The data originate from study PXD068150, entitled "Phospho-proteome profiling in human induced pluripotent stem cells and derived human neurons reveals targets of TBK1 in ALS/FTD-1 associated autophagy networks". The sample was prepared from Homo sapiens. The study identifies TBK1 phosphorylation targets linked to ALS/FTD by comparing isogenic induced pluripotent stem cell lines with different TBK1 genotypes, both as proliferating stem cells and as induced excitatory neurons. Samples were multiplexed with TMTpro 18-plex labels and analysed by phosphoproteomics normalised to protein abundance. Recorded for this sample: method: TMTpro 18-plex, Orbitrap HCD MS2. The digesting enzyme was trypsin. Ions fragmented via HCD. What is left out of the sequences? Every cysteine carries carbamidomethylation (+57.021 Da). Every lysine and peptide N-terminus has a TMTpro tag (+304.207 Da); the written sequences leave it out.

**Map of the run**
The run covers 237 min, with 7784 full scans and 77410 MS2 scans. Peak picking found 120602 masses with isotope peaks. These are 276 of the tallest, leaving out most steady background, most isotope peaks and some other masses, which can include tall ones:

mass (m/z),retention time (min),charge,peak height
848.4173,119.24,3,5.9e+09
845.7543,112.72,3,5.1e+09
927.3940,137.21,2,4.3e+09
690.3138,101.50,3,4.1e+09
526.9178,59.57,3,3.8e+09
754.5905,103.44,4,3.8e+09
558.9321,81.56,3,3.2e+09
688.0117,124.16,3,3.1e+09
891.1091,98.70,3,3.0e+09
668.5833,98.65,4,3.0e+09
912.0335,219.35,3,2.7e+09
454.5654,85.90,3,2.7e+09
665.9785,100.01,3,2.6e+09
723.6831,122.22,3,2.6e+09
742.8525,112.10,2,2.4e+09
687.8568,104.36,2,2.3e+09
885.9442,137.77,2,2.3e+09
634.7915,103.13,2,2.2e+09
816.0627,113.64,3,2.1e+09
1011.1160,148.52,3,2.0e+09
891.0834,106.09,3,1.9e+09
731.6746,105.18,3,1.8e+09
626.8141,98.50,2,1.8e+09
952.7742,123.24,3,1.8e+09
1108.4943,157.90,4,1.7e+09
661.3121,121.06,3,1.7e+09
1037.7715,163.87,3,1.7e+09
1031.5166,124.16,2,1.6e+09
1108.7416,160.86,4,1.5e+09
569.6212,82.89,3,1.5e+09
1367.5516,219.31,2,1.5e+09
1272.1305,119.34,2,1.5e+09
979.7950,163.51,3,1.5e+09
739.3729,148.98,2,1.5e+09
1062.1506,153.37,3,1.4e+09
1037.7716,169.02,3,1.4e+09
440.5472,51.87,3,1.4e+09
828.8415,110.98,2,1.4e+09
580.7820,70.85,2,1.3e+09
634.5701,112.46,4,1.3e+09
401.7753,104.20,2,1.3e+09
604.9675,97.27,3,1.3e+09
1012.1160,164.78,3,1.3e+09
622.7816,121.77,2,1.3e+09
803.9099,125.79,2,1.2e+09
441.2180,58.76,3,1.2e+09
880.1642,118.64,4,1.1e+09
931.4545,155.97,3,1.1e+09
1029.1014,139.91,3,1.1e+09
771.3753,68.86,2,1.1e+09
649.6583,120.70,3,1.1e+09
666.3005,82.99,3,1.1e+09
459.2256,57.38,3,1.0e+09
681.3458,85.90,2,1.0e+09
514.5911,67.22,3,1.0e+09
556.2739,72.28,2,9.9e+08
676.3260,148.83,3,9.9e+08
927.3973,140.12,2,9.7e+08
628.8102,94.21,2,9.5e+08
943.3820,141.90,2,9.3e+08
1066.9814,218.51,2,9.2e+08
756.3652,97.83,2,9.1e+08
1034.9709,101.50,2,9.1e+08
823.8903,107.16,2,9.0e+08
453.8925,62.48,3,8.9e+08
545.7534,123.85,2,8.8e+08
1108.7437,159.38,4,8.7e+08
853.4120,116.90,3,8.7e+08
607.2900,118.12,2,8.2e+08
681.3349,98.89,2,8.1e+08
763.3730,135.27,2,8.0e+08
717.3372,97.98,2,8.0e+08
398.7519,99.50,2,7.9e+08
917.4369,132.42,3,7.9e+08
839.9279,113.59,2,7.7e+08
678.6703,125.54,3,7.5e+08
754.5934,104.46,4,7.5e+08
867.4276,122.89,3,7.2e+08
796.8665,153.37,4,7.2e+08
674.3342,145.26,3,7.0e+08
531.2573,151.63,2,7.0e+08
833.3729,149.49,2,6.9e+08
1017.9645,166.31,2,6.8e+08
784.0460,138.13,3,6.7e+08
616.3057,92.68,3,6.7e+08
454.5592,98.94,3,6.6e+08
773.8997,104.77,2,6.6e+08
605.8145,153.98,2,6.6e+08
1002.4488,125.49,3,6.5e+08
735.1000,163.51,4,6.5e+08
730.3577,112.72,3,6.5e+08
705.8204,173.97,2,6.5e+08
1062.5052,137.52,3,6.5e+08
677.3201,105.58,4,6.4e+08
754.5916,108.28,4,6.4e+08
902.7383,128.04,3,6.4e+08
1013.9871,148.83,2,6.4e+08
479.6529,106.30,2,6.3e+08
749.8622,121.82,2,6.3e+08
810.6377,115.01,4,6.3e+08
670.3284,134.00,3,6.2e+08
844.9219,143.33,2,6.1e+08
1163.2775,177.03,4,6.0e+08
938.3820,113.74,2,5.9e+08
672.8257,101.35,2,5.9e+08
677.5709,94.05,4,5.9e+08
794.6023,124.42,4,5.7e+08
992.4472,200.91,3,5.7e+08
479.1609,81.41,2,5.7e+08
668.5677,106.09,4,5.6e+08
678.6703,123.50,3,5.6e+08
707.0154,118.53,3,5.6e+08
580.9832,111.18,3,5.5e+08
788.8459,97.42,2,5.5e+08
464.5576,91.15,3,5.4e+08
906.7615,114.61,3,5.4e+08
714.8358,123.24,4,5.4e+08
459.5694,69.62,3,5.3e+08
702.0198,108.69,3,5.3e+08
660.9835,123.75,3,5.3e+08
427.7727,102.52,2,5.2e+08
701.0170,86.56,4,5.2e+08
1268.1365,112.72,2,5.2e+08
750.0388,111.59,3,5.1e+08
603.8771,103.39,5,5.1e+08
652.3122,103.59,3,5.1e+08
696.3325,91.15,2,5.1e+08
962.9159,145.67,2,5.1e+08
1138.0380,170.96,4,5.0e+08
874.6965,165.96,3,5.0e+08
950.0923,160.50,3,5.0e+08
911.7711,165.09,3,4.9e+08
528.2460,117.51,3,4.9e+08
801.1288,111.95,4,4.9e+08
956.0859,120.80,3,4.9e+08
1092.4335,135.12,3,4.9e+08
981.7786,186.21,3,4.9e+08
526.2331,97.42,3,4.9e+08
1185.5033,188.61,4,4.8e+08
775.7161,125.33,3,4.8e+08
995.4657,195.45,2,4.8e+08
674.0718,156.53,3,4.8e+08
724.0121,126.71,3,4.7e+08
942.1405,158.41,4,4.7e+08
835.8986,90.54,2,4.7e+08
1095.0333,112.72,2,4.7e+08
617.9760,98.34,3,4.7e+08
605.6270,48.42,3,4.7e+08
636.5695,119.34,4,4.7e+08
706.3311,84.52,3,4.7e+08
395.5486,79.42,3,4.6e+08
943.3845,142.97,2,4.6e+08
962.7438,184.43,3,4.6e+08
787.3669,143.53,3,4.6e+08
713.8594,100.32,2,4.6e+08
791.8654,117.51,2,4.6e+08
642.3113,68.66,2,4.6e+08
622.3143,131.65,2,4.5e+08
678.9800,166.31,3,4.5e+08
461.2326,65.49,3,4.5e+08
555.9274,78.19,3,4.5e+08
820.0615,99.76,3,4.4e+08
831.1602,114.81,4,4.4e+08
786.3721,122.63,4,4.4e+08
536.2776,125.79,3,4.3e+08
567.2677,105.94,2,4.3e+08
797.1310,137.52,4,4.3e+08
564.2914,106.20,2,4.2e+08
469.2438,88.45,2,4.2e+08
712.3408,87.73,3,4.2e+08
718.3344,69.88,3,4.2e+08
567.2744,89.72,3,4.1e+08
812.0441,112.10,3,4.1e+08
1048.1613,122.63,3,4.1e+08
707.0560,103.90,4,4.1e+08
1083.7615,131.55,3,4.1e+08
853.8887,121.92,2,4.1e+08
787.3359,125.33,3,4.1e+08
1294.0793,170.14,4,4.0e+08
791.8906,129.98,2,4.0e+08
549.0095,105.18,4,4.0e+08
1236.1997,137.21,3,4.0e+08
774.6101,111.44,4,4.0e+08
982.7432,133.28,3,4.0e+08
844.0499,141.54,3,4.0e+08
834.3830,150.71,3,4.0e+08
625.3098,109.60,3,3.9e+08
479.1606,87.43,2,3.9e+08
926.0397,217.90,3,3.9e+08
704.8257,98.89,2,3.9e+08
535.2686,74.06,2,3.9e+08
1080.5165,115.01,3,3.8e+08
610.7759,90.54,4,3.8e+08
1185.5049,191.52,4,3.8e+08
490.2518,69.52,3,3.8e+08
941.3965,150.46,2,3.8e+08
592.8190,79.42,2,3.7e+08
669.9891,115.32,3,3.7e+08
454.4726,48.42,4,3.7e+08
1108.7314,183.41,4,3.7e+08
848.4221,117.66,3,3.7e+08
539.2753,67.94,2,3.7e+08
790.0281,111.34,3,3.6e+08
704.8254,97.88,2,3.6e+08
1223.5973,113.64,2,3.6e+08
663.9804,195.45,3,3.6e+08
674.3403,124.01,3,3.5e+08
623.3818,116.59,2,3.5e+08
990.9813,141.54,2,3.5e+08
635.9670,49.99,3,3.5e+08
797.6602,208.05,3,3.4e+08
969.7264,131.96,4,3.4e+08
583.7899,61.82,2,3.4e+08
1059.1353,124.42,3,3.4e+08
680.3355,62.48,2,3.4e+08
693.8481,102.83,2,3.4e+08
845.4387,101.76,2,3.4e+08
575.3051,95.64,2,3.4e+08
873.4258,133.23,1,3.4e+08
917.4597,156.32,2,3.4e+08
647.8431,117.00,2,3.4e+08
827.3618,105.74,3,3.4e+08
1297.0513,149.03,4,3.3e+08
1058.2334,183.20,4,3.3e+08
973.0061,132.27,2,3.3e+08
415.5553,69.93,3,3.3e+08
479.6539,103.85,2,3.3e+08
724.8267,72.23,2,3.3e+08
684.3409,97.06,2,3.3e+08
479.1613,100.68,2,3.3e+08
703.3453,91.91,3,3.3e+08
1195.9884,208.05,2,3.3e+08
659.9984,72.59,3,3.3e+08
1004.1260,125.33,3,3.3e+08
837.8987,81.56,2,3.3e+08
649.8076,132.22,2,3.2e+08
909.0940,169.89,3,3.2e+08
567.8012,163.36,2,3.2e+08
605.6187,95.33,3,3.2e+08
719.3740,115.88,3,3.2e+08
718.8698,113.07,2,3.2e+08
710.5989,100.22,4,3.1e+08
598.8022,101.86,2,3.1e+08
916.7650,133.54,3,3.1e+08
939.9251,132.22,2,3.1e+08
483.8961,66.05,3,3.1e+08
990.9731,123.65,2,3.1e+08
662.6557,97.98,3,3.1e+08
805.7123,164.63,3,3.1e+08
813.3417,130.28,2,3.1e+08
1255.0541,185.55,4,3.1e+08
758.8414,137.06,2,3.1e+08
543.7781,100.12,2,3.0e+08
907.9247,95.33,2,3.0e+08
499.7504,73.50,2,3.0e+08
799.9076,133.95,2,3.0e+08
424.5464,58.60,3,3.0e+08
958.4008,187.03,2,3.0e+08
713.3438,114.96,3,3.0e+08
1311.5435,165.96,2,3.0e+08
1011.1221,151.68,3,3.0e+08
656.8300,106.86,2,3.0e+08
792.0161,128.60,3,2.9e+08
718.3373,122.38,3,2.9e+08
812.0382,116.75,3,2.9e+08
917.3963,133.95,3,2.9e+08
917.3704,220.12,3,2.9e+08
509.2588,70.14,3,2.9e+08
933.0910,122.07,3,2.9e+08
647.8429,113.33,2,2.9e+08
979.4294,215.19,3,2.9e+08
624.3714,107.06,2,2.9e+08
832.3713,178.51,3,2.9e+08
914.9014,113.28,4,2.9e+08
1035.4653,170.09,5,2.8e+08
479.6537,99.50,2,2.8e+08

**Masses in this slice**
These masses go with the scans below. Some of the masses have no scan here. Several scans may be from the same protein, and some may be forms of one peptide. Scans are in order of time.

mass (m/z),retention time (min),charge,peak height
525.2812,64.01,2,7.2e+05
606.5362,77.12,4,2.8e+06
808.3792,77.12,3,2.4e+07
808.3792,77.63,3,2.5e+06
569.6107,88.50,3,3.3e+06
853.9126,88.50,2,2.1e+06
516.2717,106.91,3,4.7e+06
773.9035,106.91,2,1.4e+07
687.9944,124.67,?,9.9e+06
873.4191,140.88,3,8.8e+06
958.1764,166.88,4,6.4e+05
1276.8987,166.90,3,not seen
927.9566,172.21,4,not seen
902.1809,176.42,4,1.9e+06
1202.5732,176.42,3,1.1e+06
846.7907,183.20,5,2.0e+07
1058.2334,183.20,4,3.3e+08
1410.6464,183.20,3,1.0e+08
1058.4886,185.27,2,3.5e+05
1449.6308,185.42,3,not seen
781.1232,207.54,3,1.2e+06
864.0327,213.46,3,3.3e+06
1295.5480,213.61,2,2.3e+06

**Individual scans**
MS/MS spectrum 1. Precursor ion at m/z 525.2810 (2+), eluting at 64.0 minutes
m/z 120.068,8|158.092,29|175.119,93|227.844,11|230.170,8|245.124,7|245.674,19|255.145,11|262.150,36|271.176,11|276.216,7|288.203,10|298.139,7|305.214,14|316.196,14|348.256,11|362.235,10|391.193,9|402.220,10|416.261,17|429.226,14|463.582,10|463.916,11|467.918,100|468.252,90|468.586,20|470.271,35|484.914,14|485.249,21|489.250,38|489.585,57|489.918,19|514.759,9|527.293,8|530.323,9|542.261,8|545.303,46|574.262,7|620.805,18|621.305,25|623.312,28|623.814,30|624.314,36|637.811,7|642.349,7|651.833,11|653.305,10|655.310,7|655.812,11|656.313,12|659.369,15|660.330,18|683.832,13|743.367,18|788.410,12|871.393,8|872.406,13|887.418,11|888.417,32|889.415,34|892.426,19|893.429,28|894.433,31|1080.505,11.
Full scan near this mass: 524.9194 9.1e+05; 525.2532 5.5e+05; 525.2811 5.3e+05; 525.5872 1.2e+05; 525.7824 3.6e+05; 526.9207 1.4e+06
Putative peptide: GPAEESR
Confidence: confident
From: Tyrosine-protein kinase ABL1 (ABL1, P00519)
Fragment annotation: {"175.119": "y1", "262.150": "y2", "391.193": "y3", "362.235": "b1", "530.323": "b3", "659.369": "b4", "788.410": "b5", "158.092": "y1-NH3", "245.124": "y2-NH3", "305.214": "intact tag"}

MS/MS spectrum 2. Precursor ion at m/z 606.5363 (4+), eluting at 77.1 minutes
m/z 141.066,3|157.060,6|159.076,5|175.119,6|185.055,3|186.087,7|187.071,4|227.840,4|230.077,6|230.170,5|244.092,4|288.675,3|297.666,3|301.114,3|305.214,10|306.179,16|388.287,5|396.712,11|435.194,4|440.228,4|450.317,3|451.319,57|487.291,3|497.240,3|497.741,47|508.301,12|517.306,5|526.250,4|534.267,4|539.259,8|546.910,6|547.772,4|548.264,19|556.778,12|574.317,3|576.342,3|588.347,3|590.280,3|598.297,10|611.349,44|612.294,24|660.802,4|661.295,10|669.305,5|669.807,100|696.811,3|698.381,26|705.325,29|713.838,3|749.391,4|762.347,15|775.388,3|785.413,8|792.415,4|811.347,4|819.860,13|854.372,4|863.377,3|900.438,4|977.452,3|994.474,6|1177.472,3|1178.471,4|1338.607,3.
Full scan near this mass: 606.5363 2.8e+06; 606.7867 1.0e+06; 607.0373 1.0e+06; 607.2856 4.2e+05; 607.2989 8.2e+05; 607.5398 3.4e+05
Putative peptide: RDTDSDTQDANDSSCK
Confidence: confident
From: Disks large-associated protein 4 (DLGAP4, Q9Y2H0)
Fragment annotation: {"451.319": "y1", "611.349": "y2", "306.179": "y2++", "698.381": "y3", "785.413": "y4", "900.438": "y5", "576.342": "b2", "288.675": "b2++", "792.415": "b4", "396.712": "b4++", "440.228": "b5++", "994.474": "b6", "497.741": "b6++", "548.264": "b7++", "612.294": "b8++", "1338.607": "b9", "669.807": "b9++", "705.325": "b10++", "762.347": "b11++", "819.860": "b12++", "863.377": "b13++", "297.666": "y2-NH3++", "775.388": "b4-NH3", "977.452": "b6-NH3", "539.259": "b7-H2O++", "660.802": "b9-H2O++", "661.295": "b9-NH3++", "696.811": "b10-NH3++", "811.347": "b12-NH3++", "854.372": "b13-H2O++", "159.076": "int(DA-CO)", "186.087": "int(AN)", "187.071": "int(DA)", "230.077": "int(ND)", "244.092": "int(QD)", "301.114": "int(DAN)", "305.214": "intact tag"}

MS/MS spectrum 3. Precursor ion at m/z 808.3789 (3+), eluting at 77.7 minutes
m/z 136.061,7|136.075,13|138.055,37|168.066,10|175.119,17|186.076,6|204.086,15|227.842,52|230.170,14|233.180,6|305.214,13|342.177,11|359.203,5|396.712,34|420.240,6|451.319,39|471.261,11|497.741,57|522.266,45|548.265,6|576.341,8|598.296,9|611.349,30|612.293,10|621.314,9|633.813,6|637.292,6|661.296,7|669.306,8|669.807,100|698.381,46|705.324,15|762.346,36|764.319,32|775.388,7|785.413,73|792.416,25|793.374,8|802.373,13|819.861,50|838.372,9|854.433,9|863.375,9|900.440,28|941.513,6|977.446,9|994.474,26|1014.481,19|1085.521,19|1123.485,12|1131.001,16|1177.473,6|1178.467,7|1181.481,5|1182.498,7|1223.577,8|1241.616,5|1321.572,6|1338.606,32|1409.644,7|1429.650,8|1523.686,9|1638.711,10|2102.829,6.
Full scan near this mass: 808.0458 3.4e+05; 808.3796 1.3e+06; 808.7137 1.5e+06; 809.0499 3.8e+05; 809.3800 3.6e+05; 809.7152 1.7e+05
Same neutral mass as scan 2, in a different charge state. Recurring here: scan 2's b11++, b12++, b13++, y1, y2, y3, y4 and y5.
Putative peptide: RDTDSDTQDANDSSCK
Confidence: confident
From: Disks large-associated protein 4 (DLGAP4, Q9Y2H0)
Fragment annotation: {"451.319": "y1", "611.349": "y2", "698.381": "y3", "785.413": "y4", "900.440": "y5", "1014.481": "y6", "1085.521": "y7", "1429.650": "y10", "576.341": "b2", "792.416": "b4", "396.712": "b4++", "994.474": "b6", "497.741": "b6++", "548.265": "b7++", "1223.577": "b8", "612.293": "b8++", "1338.606": "b9", "669.807": "b9++", "1409.644": "b10", "705.324": "b10++", "1523.686": "b11", "762.346": "b11++", "1638.711": "b12", "819.861": "b12++", "863.375": "b13++", "775.388": "b4-NH3", "977.446": "b6-NH3", "1321.572": "b9-NH3", "661.296": "b9-NH3++", "802.373": "precursor-H2O+++", "305.214": "intact tag"}

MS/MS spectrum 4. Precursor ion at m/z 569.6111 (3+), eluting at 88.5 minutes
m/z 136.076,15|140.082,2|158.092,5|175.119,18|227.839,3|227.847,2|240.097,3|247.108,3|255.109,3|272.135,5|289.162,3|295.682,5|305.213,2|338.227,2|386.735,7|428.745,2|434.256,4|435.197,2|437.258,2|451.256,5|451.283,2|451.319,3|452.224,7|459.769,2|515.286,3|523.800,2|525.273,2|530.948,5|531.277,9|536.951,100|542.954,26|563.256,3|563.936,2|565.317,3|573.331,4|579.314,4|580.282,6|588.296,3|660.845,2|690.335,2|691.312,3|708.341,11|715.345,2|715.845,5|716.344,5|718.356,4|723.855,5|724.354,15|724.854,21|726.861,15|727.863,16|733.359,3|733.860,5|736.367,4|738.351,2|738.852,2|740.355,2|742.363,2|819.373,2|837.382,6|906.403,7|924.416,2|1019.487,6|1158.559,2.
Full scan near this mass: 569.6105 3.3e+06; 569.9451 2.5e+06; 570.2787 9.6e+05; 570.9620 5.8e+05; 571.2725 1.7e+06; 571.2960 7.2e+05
Putative peptide: ERLS(+79.97)EQQYNR
Confidence: confident
From: Intermembrane lipid transfer protein VPS13B (VPS13B, Q7Z7G8)
Fragment annotation: {"175.119": "y1", "289.162": "y2", "452.224": "y3", "580.282": "y4", "708.341": "y5", "837.382": "y6", "434.256": "b1", "295.682": "b2++", "158.092": "y1-NH3", "272.135": "y2-NH3", "435.197": "y3-NH3", "563.256": "y4-NH3", "691.312": "y5-NH3", "819.373": "y6-H2O", "906.403": "y7-H3PO4", "1019.487": "y8-H3PO4", "588.296": "y9-H3PO4++", "573.331": "b2-NH3", "386.735": "b4-H3PO4++", "451.256": "b5-H3PO4++", "515.286": "b6-H3PO4++", "579.314": "b7-H3PO4++", "660.845": "b8-H3PO4++", "536.951": "precursor-H3PO4+++", "563.936": "precursor-NH3+++", "136.076": "immonium Y", "305.213": "intact tag"}

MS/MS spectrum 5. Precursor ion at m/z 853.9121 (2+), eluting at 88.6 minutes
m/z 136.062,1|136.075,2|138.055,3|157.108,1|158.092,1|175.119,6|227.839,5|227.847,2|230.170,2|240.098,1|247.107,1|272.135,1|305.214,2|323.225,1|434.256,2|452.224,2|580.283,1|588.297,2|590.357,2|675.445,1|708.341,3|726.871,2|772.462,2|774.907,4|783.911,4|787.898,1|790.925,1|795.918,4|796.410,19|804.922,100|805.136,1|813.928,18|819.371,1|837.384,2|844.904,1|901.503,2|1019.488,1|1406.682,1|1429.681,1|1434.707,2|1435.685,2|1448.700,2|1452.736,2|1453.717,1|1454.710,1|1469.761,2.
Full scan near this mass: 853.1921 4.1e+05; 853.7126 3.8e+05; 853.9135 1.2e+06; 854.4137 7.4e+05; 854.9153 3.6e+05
Same neutral mass as scan 4, at another charge and at about the same time. Recurring here: that scan's b1, y1, y3, y4, y5 and y6.
Putative peptide: ERLS(+79.97)EQQYNR
Confidence: confident
From: Intermembrane lipid transfer protein VPS13B (VPS13B, Q7Z7G8)
Fragment annotation: {"175.119": "y1", "452.224": "y3", "580.283": "y4", "708.341": "y5", "837.384": "y6", "434.256": "b1", "590.357": "b2", "157.108": "y1-H2O", "158.092": "y1-NH3", "272.135": "y2-NH3", "819.371": "y6-H2O", "1019.488": "y8-H3PO4", "588.297": "y9-H3PO4++", "772.462": "b4-H3PO4", "901.503": "b5-H3PO4", "675.445": "a3", "804.922": "precursor-H3PO4++", "844.904": "precursor-H2O++", "136.075": "immonium Y", "305.214": "intact tag"}

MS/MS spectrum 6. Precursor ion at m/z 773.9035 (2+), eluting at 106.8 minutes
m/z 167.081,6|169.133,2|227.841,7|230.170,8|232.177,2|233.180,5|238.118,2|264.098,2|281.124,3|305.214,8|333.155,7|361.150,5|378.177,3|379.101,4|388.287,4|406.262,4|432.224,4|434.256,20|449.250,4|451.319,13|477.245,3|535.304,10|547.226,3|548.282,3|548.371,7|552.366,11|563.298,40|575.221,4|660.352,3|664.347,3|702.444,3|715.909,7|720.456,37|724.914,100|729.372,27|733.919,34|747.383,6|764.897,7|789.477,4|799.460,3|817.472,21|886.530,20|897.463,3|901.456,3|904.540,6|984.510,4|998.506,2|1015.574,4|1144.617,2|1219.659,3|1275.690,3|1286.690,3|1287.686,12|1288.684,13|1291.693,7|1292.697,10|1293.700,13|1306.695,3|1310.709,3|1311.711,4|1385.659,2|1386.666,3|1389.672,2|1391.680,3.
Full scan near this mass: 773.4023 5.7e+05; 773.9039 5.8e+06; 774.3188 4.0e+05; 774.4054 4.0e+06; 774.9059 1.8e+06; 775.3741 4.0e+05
Putative peptide: EEPS(+79.97)PATK
Confidence: confident
From: Disks large-associated protein 4 (DLGAP4, Q9Y2H0)
Fragment annotation: {"451.319": "y1", "552.366": "y2", "720.456": "y4", "984.510": "y6", "434.256": "b1", "563.298": "b2", "660.352": "b3", "702.444": "y4-H2O", "789.477": "y5-H3PO4", "886.530": "y6-H3PO4", "1015.574": "y7-H3PO4", "729.372": "b4-H3PO4", "897.463": "b6-H3PO4", "998.506": "b7-H3PO4", "406.262": "a1", "535.304": "a2", "724.914": "precursor-H3PO4++", "764.897": "precursor-H2O++", "305.214": "intact tag"}

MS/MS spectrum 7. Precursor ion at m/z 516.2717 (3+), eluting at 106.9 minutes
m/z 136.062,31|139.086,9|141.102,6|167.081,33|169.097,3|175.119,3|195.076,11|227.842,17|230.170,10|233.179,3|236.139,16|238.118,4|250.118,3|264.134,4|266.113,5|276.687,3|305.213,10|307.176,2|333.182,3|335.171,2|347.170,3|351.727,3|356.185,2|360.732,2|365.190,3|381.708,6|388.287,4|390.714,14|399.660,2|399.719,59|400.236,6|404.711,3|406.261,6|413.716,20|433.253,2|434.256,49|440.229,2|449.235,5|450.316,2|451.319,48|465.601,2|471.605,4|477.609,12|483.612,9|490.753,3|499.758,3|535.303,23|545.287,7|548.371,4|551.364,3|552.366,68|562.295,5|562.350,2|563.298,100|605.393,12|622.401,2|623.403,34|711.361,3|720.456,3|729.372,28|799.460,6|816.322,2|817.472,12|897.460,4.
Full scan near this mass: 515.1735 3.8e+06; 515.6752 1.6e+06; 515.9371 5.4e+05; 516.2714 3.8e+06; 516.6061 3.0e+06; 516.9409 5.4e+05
Same neutral mass as scan 6, in a different charge state and at about the same time. Shared peaks include that scan's b1, b2, y1, y2 and y4.
Putative peptide: EEPS(+79.97)PATK
Confidence: confident
From: Disks large-associated protein 4 (DLGAP4, Q9Y2H0)
Fragment annotation: {"451.319": "y1", "552.366": "y2", "276.687": "y2++", "623.403": "y3", "720.456": "y4", "360.732": "y4++", "434.256": "b1", "563.298": "b2", "605.393": "y3-H2O", "351.727": "y4-H2O++", "545.287": "b2-H2O", "729.372": "b4-H3PO4", "897.460": "b6-H3PO4", "406.261": "a1", "535.303": "a2", "483.612": "precursor-H3PO4+++", "141.102": "int(PA-CO)", "169.097": "int(PA)", "305.213": "intact tag"}

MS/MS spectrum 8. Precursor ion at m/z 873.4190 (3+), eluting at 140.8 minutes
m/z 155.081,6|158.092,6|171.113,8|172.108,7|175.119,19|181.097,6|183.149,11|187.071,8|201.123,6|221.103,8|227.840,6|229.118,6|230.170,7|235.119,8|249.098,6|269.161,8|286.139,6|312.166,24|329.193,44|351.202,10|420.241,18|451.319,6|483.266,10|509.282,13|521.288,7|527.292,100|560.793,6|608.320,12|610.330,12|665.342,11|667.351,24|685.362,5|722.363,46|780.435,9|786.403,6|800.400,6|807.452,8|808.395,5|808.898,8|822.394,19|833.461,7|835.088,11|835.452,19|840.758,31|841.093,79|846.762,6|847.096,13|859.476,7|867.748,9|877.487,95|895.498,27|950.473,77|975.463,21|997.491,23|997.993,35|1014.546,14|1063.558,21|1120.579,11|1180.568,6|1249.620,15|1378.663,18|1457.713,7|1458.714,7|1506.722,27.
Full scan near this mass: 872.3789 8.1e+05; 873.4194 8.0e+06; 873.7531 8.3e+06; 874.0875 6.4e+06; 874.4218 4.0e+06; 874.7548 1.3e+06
Putative peptide: DTSGGIDLGEEQHPLGT(+79.97)PTPGR
Confidence: confident
From: Bromodomain adjacent to zinc finger domain protein 2B (BAZ2B, Q9UIF8)
Fragment annotation: {"175.119": "y1", "329.193": "y3", "527.292": "y5", "975.463": "y9", "420.241": "b1", "521.288": "b2", "608.320": "b3", "665.342": "b4", "722.363": "b5", "835.452": "b6", "950.473": "b7", "1063.558": "b8", "1120.579": "b9", "1249.620": "b10", "1378.663": "b11", "1506.722": "b12", "822.394": "b13++", "158.092": "y1-NH3", "312.166": "y3-NH3", "509.282": "y5-H2O", "610.330": "y6-H3PO4", "667.351": "y7-H3PO4", "780.435": "y8-H3PO4", "877.487": "y9-H3PO4", "1014.546": "y10-H3PO4", "1457.713": "y14-H3PO4", "997.491": "b17-H3PO4++", "807.452": "a6", "840.758": "precursor-H3PO4+++", "867.748": "precursor-NH3+++", "155.081": "int(PG)", "171.113": "int(GI)", "187.071": "int(GE)", "201.123": "int(ID-CO)", "229.118": "int(ID)", "235.119": "int(HP)", "286.139": "int(GID)", "841.093": "precursor-H3PO4+++ 13C", "997.993": "b17-H3PO4++ 13C", "1458.714": "y14-H3PO4 13C"}

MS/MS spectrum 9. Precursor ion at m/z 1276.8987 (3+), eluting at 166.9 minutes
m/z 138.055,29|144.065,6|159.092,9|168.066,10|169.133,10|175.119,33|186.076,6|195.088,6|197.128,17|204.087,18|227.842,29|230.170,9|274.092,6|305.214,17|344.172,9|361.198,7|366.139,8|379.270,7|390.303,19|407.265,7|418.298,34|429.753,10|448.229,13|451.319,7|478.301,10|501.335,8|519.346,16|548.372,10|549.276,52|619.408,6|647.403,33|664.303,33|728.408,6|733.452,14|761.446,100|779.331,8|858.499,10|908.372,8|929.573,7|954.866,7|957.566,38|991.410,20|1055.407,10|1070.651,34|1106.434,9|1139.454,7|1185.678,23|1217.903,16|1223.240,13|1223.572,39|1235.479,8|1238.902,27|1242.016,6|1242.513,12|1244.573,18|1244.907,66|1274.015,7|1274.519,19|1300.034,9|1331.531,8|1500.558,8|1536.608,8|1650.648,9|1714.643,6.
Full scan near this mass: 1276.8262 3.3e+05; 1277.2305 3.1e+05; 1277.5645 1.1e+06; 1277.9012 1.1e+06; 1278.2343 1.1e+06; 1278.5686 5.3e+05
Putative peptide: ITQNPVINGNVALS(+79.97)DGHNTAEEDM(+15.99)EDDTSWR
Confidence: confident
From: Ubiquitin carboxyl-terminal hydrolase 7 (USP7, Q93009)
Fragment annotation: {"175.119": "y1", "361.198": "y2", "448.229": "y3", "549.276": "y4", "664.303": "y5", "779.331": "y6", "908.372": "y7", "1055.407": "y8", "1714.643": "y14", "954.866": "y16++", "418.298": "b1", "519.346": "b2", "647.403": "b3", "761.446": "b4", "858.499": "b5", "957.566": "b6", "1070.651": "b7", "344.172": "y2-NH3", "991.410": "y8-CH4SO", "1106.434": "y9-CH4SO", "1235.479": "y10-CH4SO", "1536.608": "y13-CH4SO", "1650.648": "y14-CH4SO", "1274.015": "y23-H3PO4++", "501.335": "b2-H2O", "390.303": "a1", "619.408": "a3", "733.452": "a4", "929.573": "a6", "169.133": "int(PV-CO)", "195.088": "int(GH)", "197.128": "int(PV)", "159.092": "immonium W", "305.214": "intact tag", "1274.519": "y23-H3PO4++ 13C"}

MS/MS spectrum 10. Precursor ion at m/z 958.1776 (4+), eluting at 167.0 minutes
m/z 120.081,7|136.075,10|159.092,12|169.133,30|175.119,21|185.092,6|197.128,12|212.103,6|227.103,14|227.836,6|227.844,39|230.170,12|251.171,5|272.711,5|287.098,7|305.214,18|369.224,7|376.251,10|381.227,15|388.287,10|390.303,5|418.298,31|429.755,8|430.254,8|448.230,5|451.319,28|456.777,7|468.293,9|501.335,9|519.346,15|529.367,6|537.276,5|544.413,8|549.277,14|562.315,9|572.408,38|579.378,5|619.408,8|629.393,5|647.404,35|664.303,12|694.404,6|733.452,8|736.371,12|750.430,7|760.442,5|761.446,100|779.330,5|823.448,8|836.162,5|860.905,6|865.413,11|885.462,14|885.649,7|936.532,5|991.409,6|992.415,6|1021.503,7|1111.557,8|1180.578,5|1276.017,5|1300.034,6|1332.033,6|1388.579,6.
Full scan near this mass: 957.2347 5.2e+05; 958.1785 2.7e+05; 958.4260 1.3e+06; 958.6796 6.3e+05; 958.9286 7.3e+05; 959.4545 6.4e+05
Relative to scan 9, the neutral mass is about 1.01 Da heavier. Recurring here: that scan's b2, b3, b4, y1, y3, y4, y5 and y6.
Putative peptide: ITQNPVIN(+0.98)GNVALS(+79.97)DGHNTAEEDM(+15.99)EDDTSWR
Confidence: possible
Lower-ranked matches: ITQNPVINGNVALS(+79.97)DGHNTAEEDM(+15.99)EDDTSWR isolated at M+1 (unlikely); ITQNPVINGNVALS(+79.97)DGHN(+0.98)TAEEDM(+15.99)EDDTSWR (unlikely); ITQNPVINGNVALSDGHNT(+79.97)AEEDM(+15.99)EDDTSWR isolated at M+1 (unlikely)
From: Ubiquitin carboxyl-terminal hydrolase 7 (USP7, Q93009), if the peptide is right
Fragment annotation under the best match: {"175.119": "y1", "448.230": "y3", "549.277": "y4", "664.303": "y5", "779.330": "y6", "418.298": "b1", "519.346": "b2", "647.404": "b3", "761.446": "b4", "991.409": "y8-CH4SO", "501.335": "b2-H2O", "629.393": "b3-H2O", "390.303": "a1", "619.408": "a3", "733.452": "a4", "287.098": "int(N(+0.98)GN)", "159.092": "immonium W", "305.214": "intact tag", "992.415": "y8-CH4SO 13C"}

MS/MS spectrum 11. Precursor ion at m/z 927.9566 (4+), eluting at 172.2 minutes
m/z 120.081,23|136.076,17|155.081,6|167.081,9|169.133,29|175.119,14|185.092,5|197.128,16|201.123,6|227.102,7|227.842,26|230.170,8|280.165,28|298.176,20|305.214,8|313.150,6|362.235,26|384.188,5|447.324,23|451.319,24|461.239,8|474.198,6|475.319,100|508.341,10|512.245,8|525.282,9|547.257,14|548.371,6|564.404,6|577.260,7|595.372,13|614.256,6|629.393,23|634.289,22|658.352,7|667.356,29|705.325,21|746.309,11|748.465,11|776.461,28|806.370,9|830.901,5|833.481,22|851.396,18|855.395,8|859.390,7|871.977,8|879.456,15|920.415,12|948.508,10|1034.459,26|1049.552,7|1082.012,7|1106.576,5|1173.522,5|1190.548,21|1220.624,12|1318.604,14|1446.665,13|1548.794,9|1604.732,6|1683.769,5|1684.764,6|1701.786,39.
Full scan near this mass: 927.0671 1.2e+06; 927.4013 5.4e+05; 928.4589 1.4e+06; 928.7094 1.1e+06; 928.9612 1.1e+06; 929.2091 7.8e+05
Putative peptide: GIPGFGNTGNISGAPVTYPSAGAQGVNNTASGNNSR
Confidence: probable
From: ATP-dependent RNA helicase DDX42 (DDX42, Q86XP3)
Fragment annotation: {"175.119": "y1", "547.257": "y5", "634.289": "y6", "705.325": "y7", "806.370": "y8", "920.415": "y9", "1034.459": "y10", "1190.548": "y12", "1318.604": "y13", "1446.665": "y15", "1604.732": "y17", "1701.786": "y18", "851.396": "y18++", "362.235": "b1", "475.319": "b2", "629.393": "b4", "776.461": "b5", "833.481": "b6", "1173.522": "y12-NH3", "1683.769": "y18-H2O", "1684.764": "y18-NH3", "447.324": "a2", "748.465": "a5", "155.081": "int(PG)", "167.081": "int(PS-H2O)", "169.133": "int(PV-CO)", "185.092": "int(PS)", "197.128": "int(PV)", "201.123": "int(IS)", "280.165": "int(PVT-H2O)", "298.176": "int(PVT)", "313.150": "int(SGAP)", "384.188": "int(PSAGA)", "461.239": "int(PVTY)", "512.245": "int(PSAGAQ)", "120.081": "immonium F", "136.076": "immonium Y", "305.214": "intact tag"}

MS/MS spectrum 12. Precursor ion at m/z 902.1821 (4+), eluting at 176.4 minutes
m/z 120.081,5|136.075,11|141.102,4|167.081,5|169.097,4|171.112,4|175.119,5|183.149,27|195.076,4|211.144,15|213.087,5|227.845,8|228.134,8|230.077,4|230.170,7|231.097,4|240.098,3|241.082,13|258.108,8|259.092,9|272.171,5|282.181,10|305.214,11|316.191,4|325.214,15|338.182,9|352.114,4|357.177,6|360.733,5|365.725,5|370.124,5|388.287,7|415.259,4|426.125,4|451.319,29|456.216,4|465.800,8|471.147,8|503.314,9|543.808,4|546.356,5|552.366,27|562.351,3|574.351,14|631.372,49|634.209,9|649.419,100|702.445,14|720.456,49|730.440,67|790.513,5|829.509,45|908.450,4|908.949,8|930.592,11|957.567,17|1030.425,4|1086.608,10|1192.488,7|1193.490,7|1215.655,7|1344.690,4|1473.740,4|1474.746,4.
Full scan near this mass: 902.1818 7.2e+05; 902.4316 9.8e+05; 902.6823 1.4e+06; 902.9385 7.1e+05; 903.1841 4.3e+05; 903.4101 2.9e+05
Putative peptide: PTAGVVQEEEEDNLEYDS(+79.97)DGNPIAPTK
Confidence: likely
Lower-ranked matches: PTAGVVQEEEEDNLEY(+79.97)DSDGNPIAPTK (unlikely)
From: ATP-dependent RNA helicase DDX42 (DDX42, Q86XP3)
Fragment annotation under the best match: {"451.319": "y1", "552.366": "y2", "649.419": "y3", "325.214": "y3++", "720.456": "y4", "360.733": "y4++", "930.592": "y6", "465.800": "y6++", "503.314": "b2", "574.351": "b3", "631.372": "b4", "730.440": "b5", "829.509": "b6", "957.567": "b7", "1086.608": "b8", "1215.655": "b9", "1344.690": "b10", "1473.740": "b11", "702.445": "y4-H2O", "546.356": "a3", "141.102": "int(AP-CO)", "169.097": "int(AP)", "183.149": "int(PI-CO)", "211.144": "int(PI)", "228.134": "int(VQ)", "230.077": "int(DN)", "231.097": "int(EE-CO)", "240.098": "int(QE-H2O)", "241.082": "int(EE-H2O)", "258.108": "int(QE)", "259.092": "int(EE)", "282.181": "int(PIA)", "357.177": "int(VQE)", "136.075": "immonium Y", "305.214": "intact tag", "1474.746": "b11 13C"}

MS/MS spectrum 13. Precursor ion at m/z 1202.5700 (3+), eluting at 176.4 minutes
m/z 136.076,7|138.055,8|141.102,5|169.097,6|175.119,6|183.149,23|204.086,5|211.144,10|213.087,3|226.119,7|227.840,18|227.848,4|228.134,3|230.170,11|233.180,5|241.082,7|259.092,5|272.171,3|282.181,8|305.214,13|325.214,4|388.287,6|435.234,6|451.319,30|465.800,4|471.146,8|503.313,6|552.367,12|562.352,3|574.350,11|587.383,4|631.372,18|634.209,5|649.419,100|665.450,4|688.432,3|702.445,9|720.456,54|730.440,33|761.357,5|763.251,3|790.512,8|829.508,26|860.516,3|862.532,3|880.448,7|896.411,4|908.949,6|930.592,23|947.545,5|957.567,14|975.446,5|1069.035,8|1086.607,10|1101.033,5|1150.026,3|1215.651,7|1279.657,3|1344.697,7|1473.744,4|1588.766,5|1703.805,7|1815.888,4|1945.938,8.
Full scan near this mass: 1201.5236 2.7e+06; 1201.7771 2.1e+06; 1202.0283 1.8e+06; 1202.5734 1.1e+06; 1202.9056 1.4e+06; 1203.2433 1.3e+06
Putative peptide: PTAGVVQEEEEDNLEYDS(+79.97)DGNPIAPTK
Confidence: probable
Lower-ranked matches: PTAGVVQEEEEDNLEY(+79.97)DSDGNPIAPTK (unlikely)
From: ATP-dependent RNA helicase DDX42 (DDX42, Q86XP3)
Fragment annotation under the best match: {"451.319": "y1", "552.367": "y2", "649.419": "y3", "325.214": "y3++", "720.456": "y4", "930.592": "y6", "465.800": "y6++", "503.313": "b2", "574.350": "b3", "631.372": "b4", "730.440": "b5", "829.508": "b6", "957.567": "b7", "1086.607": "b8", "1215.651": "b9", "1344.697": "b10", "1473.744": "b11", "1588.766": "b12", "1815.888": "b14", "702.445": "y4-H2O", "141.102": "int(AP-CO)", "169.097": "int(AP)", "183.149": "int(PI-CO)", "211.144": "int(PI)", "228.134": "int(VQ)", "241.082": "int(EE-H2O)", "259.092": "int(EE)", "282.181": "int(PIA)", "136.076": "immonium Y", "305.214": "intact tag"}

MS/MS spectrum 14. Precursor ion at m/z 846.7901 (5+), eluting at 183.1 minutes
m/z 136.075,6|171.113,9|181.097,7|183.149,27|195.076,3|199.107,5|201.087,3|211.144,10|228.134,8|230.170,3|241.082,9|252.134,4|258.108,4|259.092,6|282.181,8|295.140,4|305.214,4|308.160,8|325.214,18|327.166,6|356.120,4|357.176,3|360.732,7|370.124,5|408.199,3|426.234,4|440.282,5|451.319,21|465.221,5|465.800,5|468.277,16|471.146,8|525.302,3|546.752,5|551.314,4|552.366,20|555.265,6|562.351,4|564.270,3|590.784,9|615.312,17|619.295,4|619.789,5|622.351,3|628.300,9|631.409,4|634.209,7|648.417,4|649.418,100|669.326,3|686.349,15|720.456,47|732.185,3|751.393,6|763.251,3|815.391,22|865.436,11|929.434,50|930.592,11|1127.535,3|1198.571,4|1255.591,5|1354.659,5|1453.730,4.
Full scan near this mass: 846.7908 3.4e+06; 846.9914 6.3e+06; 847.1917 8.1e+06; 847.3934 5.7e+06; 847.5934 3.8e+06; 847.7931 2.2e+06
Compared with scan 13, the neutral mass is about 624.23 Da heavier. Recurring here: that scan's y1, y2, y3, y3++, y4, y6 and y6++. Shifted by that mass: that scan's b2 to 1127.535 (b7 here), b3 to 1198.571 (b8 here), b4 to 1255.591 (b9 here), b5 to 1354.659 (b10 here), b6 to 1453.730 (b11 here).
Putative peptide: YM(+15.99)AENPTAGVVQEEEEDNLEYDS(+79.97)DGNPIAPTK
Confidence: likely
Lower-ranked matches: YM(+15.99)AENPTAGVVQEEEEDNLEY(+79.97)DSDGNPIAPTK (unlikely)
From: ATP-dependent RNA helicase DDX42 (DDX42, Q86XP3)
Fragment annotation under the best match: {"451.319": "y1", "552.366": "y2", "649.418": "y3", "325.214": "y3++", "720.456": "y4", "360.732": "y4++", "930.592": "y6", "465.800": "y6++", "468.277": "b1", "615.312": "b2", "686.349": "b3", "815.391": "b4", "929.434": "b5", "1127.535": "b7", "1198.571": "b8", "1255.591": "b9", "1354.659": "b10", "1453.730": "b11", "631.409": "y3-H2O", "551.314": "b2-CH4SO", "622.351": "b3-CH4SO", "751.393": "b4-CH4SO", "865.436": "b5-CH4SO", "440.282": "a1", "171.113": "int(PT-CO)", "181.097": "int(PT-H2O)", "183.149": "int(PI-CO)", "199.107": "int(PT)", "201.087": "int(AE)", "211.144": "int(PI)", "228.134": "int(VQ)", "241.082": "int(EE-H2O)", "258.108": "int(QE)", "259.092": "int(EE)", "282.181": "int(PIA)", "327.166": "int(PTAG)", "357.176": "int(VQE)", "426.234": "int(PTAGV)", "525.302": "int(PTAGVV)", "136.075": "immonium Y", "305.214": "intact tag"}

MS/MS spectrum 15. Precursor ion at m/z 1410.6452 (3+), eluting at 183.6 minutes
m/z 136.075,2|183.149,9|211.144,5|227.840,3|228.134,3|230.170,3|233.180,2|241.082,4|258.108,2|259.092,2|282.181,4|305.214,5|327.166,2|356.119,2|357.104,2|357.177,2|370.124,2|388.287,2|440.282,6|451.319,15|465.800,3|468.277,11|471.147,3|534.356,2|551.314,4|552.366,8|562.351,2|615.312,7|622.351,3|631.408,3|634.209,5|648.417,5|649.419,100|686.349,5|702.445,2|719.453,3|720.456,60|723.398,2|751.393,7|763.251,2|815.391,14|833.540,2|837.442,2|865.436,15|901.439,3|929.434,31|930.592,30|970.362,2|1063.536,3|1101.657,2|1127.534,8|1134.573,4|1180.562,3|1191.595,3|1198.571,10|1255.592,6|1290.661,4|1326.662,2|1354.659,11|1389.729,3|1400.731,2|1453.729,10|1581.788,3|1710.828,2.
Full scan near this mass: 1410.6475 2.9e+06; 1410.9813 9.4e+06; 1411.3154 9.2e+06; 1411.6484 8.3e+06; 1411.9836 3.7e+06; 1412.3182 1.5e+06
Relative to scan 13, this peptide measures about 624.23 Da heavier. Shared peaks include scan 13's y1, y2, y3, y4, y6 and y6++. Moved by the same mass: scan 13's b2 to 1127.534 (b7 here), b3 to 1198.571 (b8 here), b4 to 1255.592 (b9 here), b5 to 1354.659 (b10 here), b6 to 1453.729 (b11 here).
Putative peptide: YM(+15.99)AENPTAGVVQEEEEDNLEYDS(+79.97)DGNPIAPTK
Confidence: probable
From: ATP-dependent RNA helicase DDX42 (DDX42, Q86XP3)
Fragment annotation: {"451.319": "y1", "552.366": "y2", "649.419": "y3", "720.456": "y4", "833.540": "y5", "930.592": "y6", "465.800": "y6++", "1101.657": "y8", "468.277": "b1", "615.312": "b2", "686.349": "b3", "815.391": "b4", "929.434": "b5", "1127.534": "b7", "1198.571": "b8", "1255.592": "b9", "1354.659": "b10", "1453.729": "b11", "1581.788": "b12", "1710.828": "b13", "534.356": "y2-H2O", "631.408": "y3-H2O", "702.445": "y4-H2O", "1400.731": "y11-H3PO4", "551.314": "b2-CH4SO", "622.351": "b3-CH4SO", "751.393": "b4-CH4SO", "865.436": "b5-CH4SO", "1063.536": "b7-CH4SO", "1134.573": "b8-CH4SO", "1180.562": "b8-H2O", "1191.595": "b9-CH4SO", "1290.661": "b10-CH4SO", "1389.729": "b11-CH4SO", "440.282": "a1", "901.439": "a5", "1326.662": "a10", "183.149": "int(PI-CO)", "211.144": "int(PI)", "228.134": "int(VQ)", "241.082": "int(EE-H2O)", "258.108": "int(QE)", "259.092": "int(EE)", "282.181": "int(PIA)", "327.166": "int(PTAG)", "357.177": "int(VQE)", "136.075": "immonium Y", "305.214": "intact tag"}

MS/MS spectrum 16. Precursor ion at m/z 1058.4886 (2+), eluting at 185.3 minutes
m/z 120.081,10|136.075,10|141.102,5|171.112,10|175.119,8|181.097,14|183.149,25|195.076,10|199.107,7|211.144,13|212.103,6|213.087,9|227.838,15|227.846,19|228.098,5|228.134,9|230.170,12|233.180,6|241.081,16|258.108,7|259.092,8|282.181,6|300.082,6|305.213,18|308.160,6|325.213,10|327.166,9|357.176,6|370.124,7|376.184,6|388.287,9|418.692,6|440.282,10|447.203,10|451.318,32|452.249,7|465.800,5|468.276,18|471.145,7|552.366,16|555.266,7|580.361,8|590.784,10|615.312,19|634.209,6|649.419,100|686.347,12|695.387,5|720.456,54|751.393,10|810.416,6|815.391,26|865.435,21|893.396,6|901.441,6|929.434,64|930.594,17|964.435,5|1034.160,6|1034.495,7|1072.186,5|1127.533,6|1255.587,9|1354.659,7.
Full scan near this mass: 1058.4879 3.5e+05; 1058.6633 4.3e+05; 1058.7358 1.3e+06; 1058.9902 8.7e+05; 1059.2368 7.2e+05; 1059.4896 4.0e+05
Against scan 15, this peptide measures about 2113.95 Da lighter. Shared peaks include that scan's b1, b2, b3, b4, b5, b7, b9 and b10.
Putative peptide: YM(+15.99)AENPTAGVVQEEEE
Confidence: confident
From: ATP-dependent RNA helicase DDX42 (DDX42, Q86XP3)
Fragment annotation: {"468.276": "b1", "615.312": "b2", "686.347": "b3", "815.391": "b4", "929.434": "b5", "1127.533": "b7", "1255.587": "b9", "1354.659": "b10", "259.092": "y2-H2O", "751.393": "b4-CH4SO", "865.435": "b5-CH4SO", "440.282": "a1", "901.441": "a5", "228.134": "int(AGV)", "327.166": "int(PTAG)", "357.176": "int(VQE)", "136.075": "immonium Y", "305.213": "intact tag"}

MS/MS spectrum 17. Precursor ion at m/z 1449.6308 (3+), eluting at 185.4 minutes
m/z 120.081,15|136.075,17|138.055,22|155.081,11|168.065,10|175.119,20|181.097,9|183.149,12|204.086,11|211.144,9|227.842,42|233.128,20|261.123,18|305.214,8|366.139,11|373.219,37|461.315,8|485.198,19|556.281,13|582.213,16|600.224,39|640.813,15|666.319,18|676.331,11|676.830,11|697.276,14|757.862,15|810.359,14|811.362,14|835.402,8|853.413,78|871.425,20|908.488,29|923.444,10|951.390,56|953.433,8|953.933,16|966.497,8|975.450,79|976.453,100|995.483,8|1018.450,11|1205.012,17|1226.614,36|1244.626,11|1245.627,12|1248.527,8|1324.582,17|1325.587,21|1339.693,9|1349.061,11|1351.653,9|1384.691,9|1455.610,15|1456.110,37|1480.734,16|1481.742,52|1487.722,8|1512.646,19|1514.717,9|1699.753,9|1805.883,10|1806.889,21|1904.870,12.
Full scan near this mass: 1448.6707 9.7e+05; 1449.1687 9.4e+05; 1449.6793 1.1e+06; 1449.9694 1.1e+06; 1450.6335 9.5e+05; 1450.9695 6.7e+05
Putative peptide: RANFDEENAYFEDEEEDSSNVDLPYIPAENS(+79.97)PTR
Confidence: probable
From: ATP-dependent RNA helicase DDX42 (DDX42, Q86XP3)
Fragment annotation: {"175.119": "y1", "373.219": "y3", "951.390": "y8", "1324.582": "y11", "461.315": "b1", "908.488": "b5", "640.813": "b8++", "1351.653": "b9", "676.331": "b9++", "1514.717": "b10", "757.862": "b10++", "953.433": "b13++", "1455.610": "b22++", "556.281": "y5-H3PO4", "853.413": "y8-H3PO4", "966.497": "y9-H3PO4", "1226.614": "y11-H3PO4", "1339.693": "y12-H3PO4", "120.081": "immonium F", "136.075": "immonium Y", "305.214": "intact tag", "676.830": "b9++ 13C", "953.933": "b13++ 13C", "1325.587": "y11 13C", "1456.110": "b22++ 13C"}

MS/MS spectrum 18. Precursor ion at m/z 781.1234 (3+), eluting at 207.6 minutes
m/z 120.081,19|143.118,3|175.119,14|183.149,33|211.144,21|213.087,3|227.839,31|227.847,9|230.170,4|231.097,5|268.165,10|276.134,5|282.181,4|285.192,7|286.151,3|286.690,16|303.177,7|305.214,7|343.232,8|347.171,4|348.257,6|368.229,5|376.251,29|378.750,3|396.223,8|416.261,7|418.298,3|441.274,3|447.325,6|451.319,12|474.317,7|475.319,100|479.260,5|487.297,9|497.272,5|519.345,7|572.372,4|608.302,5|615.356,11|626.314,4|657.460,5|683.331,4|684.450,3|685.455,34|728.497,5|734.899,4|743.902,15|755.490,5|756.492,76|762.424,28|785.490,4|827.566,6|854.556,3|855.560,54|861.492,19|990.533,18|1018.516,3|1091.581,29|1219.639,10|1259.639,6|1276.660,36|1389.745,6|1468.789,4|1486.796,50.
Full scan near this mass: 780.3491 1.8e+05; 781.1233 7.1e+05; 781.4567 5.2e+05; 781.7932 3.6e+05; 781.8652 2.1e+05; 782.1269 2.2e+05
Putative peptide: AVPLAVPLGQTEVFQALQR
Confidence: confident
From: THO complex subunit 6 (THOC6, Q86W42)
Fragment annotation: {"175.119": "y1", "303.177": "y2", "416.261": "y3", "487.297": "y4", "615.356": "y5", "762.424": "y6", "861.492": "y7", "990.533": "y8", "1091.581": "y9", "1219.639": "y10", "1276.660": "y11", "1389.745": "y12", "1486.796": "y13", "743.902": "y13++", "376.251": "b1", "475.319": "b2", "572.372": "b3", "685.455": "b4", "756.492": "b5", "855.560": "b6", "286.151": "y2-NH3", "1259.639": "y11-NH3", "1468.789": "y13-H2O", "734.899": "y13-H2O++", "348.257": "a1", "447.325": "a2", "657.460": "a4", "728.497": "a5", "827.566": "a6", "183.149": "int(PL-CO)", "211.144": "int(PL)", "213.087": "int(TE-H2O)", "231.097": "int(TE)", "268.165": "int(AVP)", "276.134": "int(FQ)", "282.181": "int(PLA)", "347.171": "int(FQA)", "396.223": "int(PLGQ)", "497.272": "int(PLGQT)", "626.314": "int(PLGQTE)", "120.081": "immonium F", "305.214": "intact tag"}

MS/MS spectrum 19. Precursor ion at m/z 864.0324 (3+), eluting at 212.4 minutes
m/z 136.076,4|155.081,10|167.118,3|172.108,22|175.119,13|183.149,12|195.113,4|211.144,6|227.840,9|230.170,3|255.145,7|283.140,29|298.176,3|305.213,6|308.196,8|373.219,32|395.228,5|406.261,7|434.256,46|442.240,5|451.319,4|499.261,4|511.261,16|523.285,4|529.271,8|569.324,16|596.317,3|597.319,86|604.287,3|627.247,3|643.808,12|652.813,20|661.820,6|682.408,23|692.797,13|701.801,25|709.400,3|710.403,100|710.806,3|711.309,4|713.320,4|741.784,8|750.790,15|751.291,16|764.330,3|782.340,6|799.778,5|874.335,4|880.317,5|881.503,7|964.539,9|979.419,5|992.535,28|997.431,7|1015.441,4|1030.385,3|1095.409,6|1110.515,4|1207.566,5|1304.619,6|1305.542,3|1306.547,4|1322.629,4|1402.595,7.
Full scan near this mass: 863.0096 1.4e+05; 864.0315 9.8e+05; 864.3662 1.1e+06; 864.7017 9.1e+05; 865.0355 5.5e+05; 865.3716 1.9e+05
Putative peptide: EYIPGQPPLSQS(+79.97)S(+79.97)DSS(+79.97)PTR
Confidence: unlikely
Lower-ranked matches: EYIPGQPPLS(+79.97)QSS(+79.97)DSS(+79.97)PTR (unlikely); EYIPGQPPLS(+79.97)QS(+79.97)SDSS(+79.97)PTR (unlikely)
From: Bifunctional glutamate/proline--tRNA ligase (EPRS1, P07814)
Fragment annotation under the best match: {"175.119": "y1", "373.219": "y3", "627.247": "y5", "799.778": "y13++", "434.256": "b1", "597.319": "b2", "710.403": "b3", "992.535": "b6", "442.240": "y4-H3PO4", "529.271": "y5-H3PO4", "750.790": "y13-H3PO4++", "406.261": "a1", "569.324": "a2", "682.408": "a3", "964.539": "a6", "155.081": "int(PG)", "167.118": "int(PP-CO)", "183.149": "int(IP-CO)", "195.113": "int(PP)", "211.144": "int(IP)", "283.140": "int(PGQ)", "298.176": "int(PLS)", "308.196": "int(PPL)", "395.228": "int(PPLS)", "523.285": "int(PPLSQ)", "136.076": "immonium Y", "305.213": "intact tag", "751.291": "y13-H3PO4++ 13C"}

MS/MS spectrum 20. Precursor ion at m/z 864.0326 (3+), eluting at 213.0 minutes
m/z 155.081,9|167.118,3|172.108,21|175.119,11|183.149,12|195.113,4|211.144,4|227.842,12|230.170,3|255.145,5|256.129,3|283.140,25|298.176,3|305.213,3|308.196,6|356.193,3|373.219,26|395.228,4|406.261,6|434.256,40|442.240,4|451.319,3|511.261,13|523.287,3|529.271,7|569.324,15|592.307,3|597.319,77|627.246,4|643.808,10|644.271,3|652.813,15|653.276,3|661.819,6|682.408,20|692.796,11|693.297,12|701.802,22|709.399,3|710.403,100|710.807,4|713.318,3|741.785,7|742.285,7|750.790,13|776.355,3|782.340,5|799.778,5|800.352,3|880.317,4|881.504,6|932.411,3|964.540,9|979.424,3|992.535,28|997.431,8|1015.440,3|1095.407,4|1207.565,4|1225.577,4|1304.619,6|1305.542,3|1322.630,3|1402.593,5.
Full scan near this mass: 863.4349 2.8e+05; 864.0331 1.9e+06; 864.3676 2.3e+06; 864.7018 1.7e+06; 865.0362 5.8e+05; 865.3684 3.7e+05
Putative peptide: EYIPGQPPLSQS(+79.97)S(+79.97)DSS(+79.97)PTR
Confidence: unlikely
Lower-ranked matches: EYIPGQPPLS(+79.97)QSS(+79.97)DSS(+79.97)PTR (unlikely); EYIPGQPPLS(+79.97)QS(+79.97)SDSS(+79.97)PTR (unlikely)
From: Bifunctional glutamate/proline--tRNA ligase (EPRS1, P07814)
Fragment annotation under the best match: {"175.119": "y1", "373.219": "y3", "627.246": "y5", "799.778": "y13++", "434.256": "b1", "597.319": "b2", "710.403": "b3", "992.535": "b6", "356.193": "y3-NH3", "442.240": "y4-H3PO4", "529.271": "y5-H3PO4", "750.790": "y13-H3PO4++", "406.261": "a1", "569.324": "a2", "682.408": "a3", "964.540": "a6", "155.081": "int(PG)", "167.118": "int(PP-CO)", "183.149": "int(IP-CO)", "195.113": "int(PP)", "211.144": "int(IP)", "283.140": "int(PGQ)", "298.176": "int(PLS)", "308.196": "int(PPL)", "395.228": "int(PPLS)", "523.287": "int(PPLSQ)", "305.213": "intact tag"}

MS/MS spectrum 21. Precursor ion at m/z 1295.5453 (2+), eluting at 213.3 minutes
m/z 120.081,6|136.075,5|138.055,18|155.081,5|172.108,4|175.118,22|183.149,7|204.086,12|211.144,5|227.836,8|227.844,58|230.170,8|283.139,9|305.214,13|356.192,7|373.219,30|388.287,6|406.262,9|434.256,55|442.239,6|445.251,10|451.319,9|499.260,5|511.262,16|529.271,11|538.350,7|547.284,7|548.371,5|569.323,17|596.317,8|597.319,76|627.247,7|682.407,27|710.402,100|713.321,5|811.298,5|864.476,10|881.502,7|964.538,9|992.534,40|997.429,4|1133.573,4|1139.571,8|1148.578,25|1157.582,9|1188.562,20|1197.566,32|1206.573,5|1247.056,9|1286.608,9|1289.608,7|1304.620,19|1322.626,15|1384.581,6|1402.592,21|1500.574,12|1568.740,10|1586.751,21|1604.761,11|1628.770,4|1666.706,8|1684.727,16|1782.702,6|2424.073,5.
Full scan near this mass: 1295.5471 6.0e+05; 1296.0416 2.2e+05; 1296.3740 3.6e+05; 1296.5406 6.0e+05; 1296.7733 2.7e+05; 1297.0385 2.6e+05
Putative peptide: EYIPGQPPLSQS(+79.97)S(+79.97)DSS(+79.97)PTR
Confidence: possible
Lower-ranked matches: EYIPGQPPLS(+79.97)QSS(+79.97)DSS(+79.97)PTR (possible)
From: Bifunctional glutamate/proline--tRNA ligase (EPRS1, P07814)
Fragment annotation under the best match: {"175.118": "y1", "373.219": "y3", "627.247": "y5", "434.256": "b1", "597.319": "b2", "710.402": "b3", "864.476": "b5", "992.534": "b6", "356.192": "y3-NH3", "442.239": "y4-H3PO4", "529.271": "y5-H3PO4", "811.298": "y7-H3PO4", "1500.574": "y13-H3PO4", "1782.702": "y16-H3PO4", "406.262": "a1", "569.323": "a2", "682.407": "a3", "964.538": "a6", "155.081": "int(PG)", "183.149": "int(IP-CO)", "211.144": "int(IP)", "283.139": "int(PGQ)", "136.075": "immonium Y", "305.214": "intact tag"}

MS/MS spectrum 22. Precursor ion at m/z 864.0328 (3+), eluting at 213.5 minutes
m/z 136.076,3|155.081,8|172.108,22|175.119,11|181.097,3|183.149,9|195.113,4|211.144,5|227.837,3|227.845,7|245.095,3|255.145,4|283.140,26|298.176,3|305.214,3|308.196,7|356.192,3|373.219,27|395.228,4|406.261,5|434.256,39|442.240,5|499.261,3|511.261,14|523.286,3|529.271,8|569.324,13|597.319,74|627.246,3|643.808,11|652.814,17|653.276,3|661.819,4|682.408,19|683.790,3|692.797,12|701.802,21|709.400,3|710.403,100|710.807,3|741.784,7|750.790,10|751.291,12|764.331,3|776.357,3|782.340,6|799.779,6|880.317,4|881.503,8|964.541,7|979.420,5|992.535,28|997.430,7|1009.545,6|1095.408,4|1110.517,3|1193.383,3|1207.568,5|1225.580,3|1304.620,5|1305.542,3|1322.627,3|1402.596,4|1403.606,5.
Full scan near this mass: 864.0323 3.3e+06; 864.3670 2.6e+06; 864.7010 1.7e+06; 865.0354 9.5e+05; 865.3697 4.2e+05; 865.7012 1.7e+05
Putative peptide: EYIPGQPPLSQS(+79.97)S(+79.97)DSS(+79.97)PTR
Confidence: possible
Lower-ranked matches: EYIPGQPPLS(+79.97)QSS(+79.97)DSS(+79.97)PTR (unlikely); EYIPGQPPLS(+79.97)QS(+79.97)SDSS(+79.97)PTR (unlikely)
From: Bifunctional glutamate/proline--tRNA ligase (EPRS1, P07814)
Fragment annotation under the best match: {"175.119": "y1", "373.219": "y3", "627.246": "y5", "799.779": "y13++", "434.256": "b1", "597.319": "b2", "710.403": "b3", "992.535": "b6", "356.192": "y3-NH3", "442.240": "y4-H3PO4", "529.271": "y5-H3PO4", "1193.383": "y10-H3PO4", "750.790": "y13-H3PO4++", "406.261": "a1", "569.324": "a2", "682.408": "a3", "964.541": "a6", "155.081": "int(PG)", "183.149": "int(IP-CO)", "195.113": "int(PP)", "211.144": "int(IP)", "283.140": "int(PGQ)", "298.176": "int(PLS)", "308.196": "int(PPL)", "395.228": "int(PPLS)", "523.286": "int(PPLSQ)", "136.076": "immonium Y", "305.214": "intact tag", "751.291": "y13-H3PO4++ 13C"}

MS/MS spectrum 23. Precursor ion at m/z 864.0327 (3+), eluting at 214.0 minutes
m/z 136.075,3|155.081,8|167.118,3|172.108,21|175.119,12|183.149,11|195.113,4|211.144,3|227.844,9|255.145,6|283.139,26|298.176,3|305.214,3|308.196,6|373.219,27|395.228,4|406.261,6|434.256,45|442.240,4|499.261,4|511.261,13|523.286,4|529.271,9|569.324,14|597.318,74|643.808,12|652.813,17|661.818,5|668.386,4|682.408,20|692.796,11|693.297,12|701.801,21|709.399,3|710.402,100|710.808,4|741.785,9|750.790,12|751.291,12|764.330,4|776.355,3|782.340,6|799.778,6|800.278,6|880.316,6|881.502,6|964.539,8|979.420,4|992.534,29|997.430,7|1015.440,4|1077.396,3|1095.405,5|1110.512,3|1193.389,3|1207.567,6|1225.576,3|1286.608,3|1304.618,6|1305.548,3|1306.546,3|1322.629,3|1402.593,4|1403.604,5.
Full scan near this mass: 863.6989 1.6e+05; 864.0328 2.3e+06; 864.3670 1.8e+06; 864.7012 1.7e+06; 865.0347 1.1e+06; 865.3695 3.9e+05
Putative peptide: EYIPGQPPLSQS(+79.97)S(+79.97)DSS(+79.97)PTR
Confidence: possible
Lower-ranked matches: EYIPGQPPLS(+79.97)QSS(+79.97)DSS(+79.97)PTR (unlikely); EYIPGQPPLS(+79.97)QS(+79.97)SDSS(+79.97)PTR (unlikely)
From: Bifunctional glutamate/proline--tRNA ligase (EPRS1, P07814)
Fragment annotation under the best match: {"175.119": "y1", "373.219": "y3", "799.778": "y13++", "434.256": "b1", "597.318": "b2", "710.402": "b3", "992.534": "b6", "442.240": "y4-H3PO4", "529.271": "y5-H3PO4", "1193.389": "y10-H3PO4", "750.790": "y13-H3PO4++", "406.261": "a1", "569.324": "a2", "682.408": "a3", "964.539": "a6", "155.081": "int(PG)", "167.118": "int(PP-CO)", "183.149": "int(IP-CO)", "195.113": "int(PP)", "211.144": "int(IP)", "283.139": "int(PGQ)", "298.176": "int(PLS)", "308.196": "int(PPL)", "395.228": "int(PPLS)", "523.286": "int(PPLSQ)", "136.075": "immonium Y", "305.214": "intact tag", "751.291": "y13-H3PO4++ 13C", "800.278": "y13++ 13C"}

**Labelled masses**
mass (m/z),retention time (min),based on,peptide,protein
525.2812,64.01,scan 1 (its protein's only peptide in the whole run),GPAEESR,ABL1 (rests on one peptide)
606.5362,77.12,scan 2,RDTDSDTQDANDSSCK,DLGAP4
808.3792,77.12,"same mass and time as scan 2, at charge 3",RDTDSDTQDANDSSCK,DLGAP4
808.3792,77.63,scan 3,RDTDSDTQDANDSSCK,DLGAP4
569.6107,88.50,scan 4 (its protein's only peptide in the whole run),ERLS(+79.97)EQQYNR,VPS13B (rests on one peptide)
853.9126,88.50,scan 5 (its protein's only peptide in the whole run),ERLS(+79.97)EQQYNR,VPS13B (rests on one peptide)
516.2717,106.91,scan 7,EEPS(+79.97)PATK,DLGAP4
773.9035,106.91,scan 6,EEPS(+79.97)PATK,DLGAP4
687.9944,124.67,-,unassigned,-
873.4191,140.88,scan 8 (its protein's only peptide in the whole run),DTSGGIDLGEEQHPLGT(+79.97)PTPGR,BAZ2B (rests on one peptide)
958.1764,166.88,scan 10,ITQNPVIN(+0.98)GNVALS(+79.97)DGHNTAEEDM(+15.99)EDDTSWR (uncertain),"USP7, if the peptide is right"
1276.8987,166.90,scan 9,ITQNPVINGNVALS(+79.97)DGHNTAEEDM(+15.99)EDDTSWR,USP7
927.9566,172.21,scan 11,GIPGFGNTGNISGAPVTYPSAGAQGVNNTASGNNSR,DDX42
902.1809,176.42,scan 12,PTAGVVQEEEEDNLEYDS(+79.97)DGNPIAPTK (site uncertain),DDX42
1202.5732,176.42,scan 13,PTAGVVQEEEEDNLEYDS(+79.97)DGNPIAPTK (site uncertain),DDX42
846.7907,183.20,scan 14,YM(+15.99)AENPTAGVVQEEEEDNLEYDS(+79.97)DGNPIAPTK (site uncertain),DDX42
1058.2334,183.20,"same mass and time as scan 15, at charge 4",YM(+15.99)AENPTAGVVQEEEEDNLEYDS(+79.97)DGNPIAPTK,DDX42
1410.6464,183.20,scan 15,YM(+15.99)AENPTAGVVQEEEEDNLEYDS(+79.97)DGNPIAPTK,DDX42
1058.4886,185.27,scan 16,YM(+15.99)AENPTAGVVQEEEE,DDX42
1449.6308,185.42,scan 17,RANFDEENAYFEDEEEDSSNVDLPYIPAENS(+79.97)PTR,DDX42
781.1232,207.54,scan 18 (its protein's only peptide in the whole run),AVPLAVPLGQTEVFQALQR,THOC6 (rests on one peptide)
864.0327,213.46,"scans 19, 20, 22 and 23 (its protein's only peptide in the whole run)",EYIPGQPPLSQS(+79.97)S(+79.97)DSS(+79.97)PTR (site uncertain),EPRS1 (rests on one peptide)
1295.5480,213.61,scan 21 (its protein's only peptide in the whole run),EYIPGQPPLSQS(+79.97)S(+79.97)DSS(+79.97)PTR (site uncertain),EPRS1 (rests on one peptide)

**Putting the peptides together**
- Scans 2, 3, 6 and 7: 2 peptides of Disks large-associated protein 4 (DLGAP4, Q9Y2H0). These scans cover residues 680-687 and 712-727 of its 992 residues.
- Scans 11, 12, 13, 14, 15, 16 and 17: 5 peptides of ATP-dependent RNA helicase DDX42 (DDX42, Q86XP3). These scans cover residues 66-99, 163-194 and 762-797 of its 938 residues.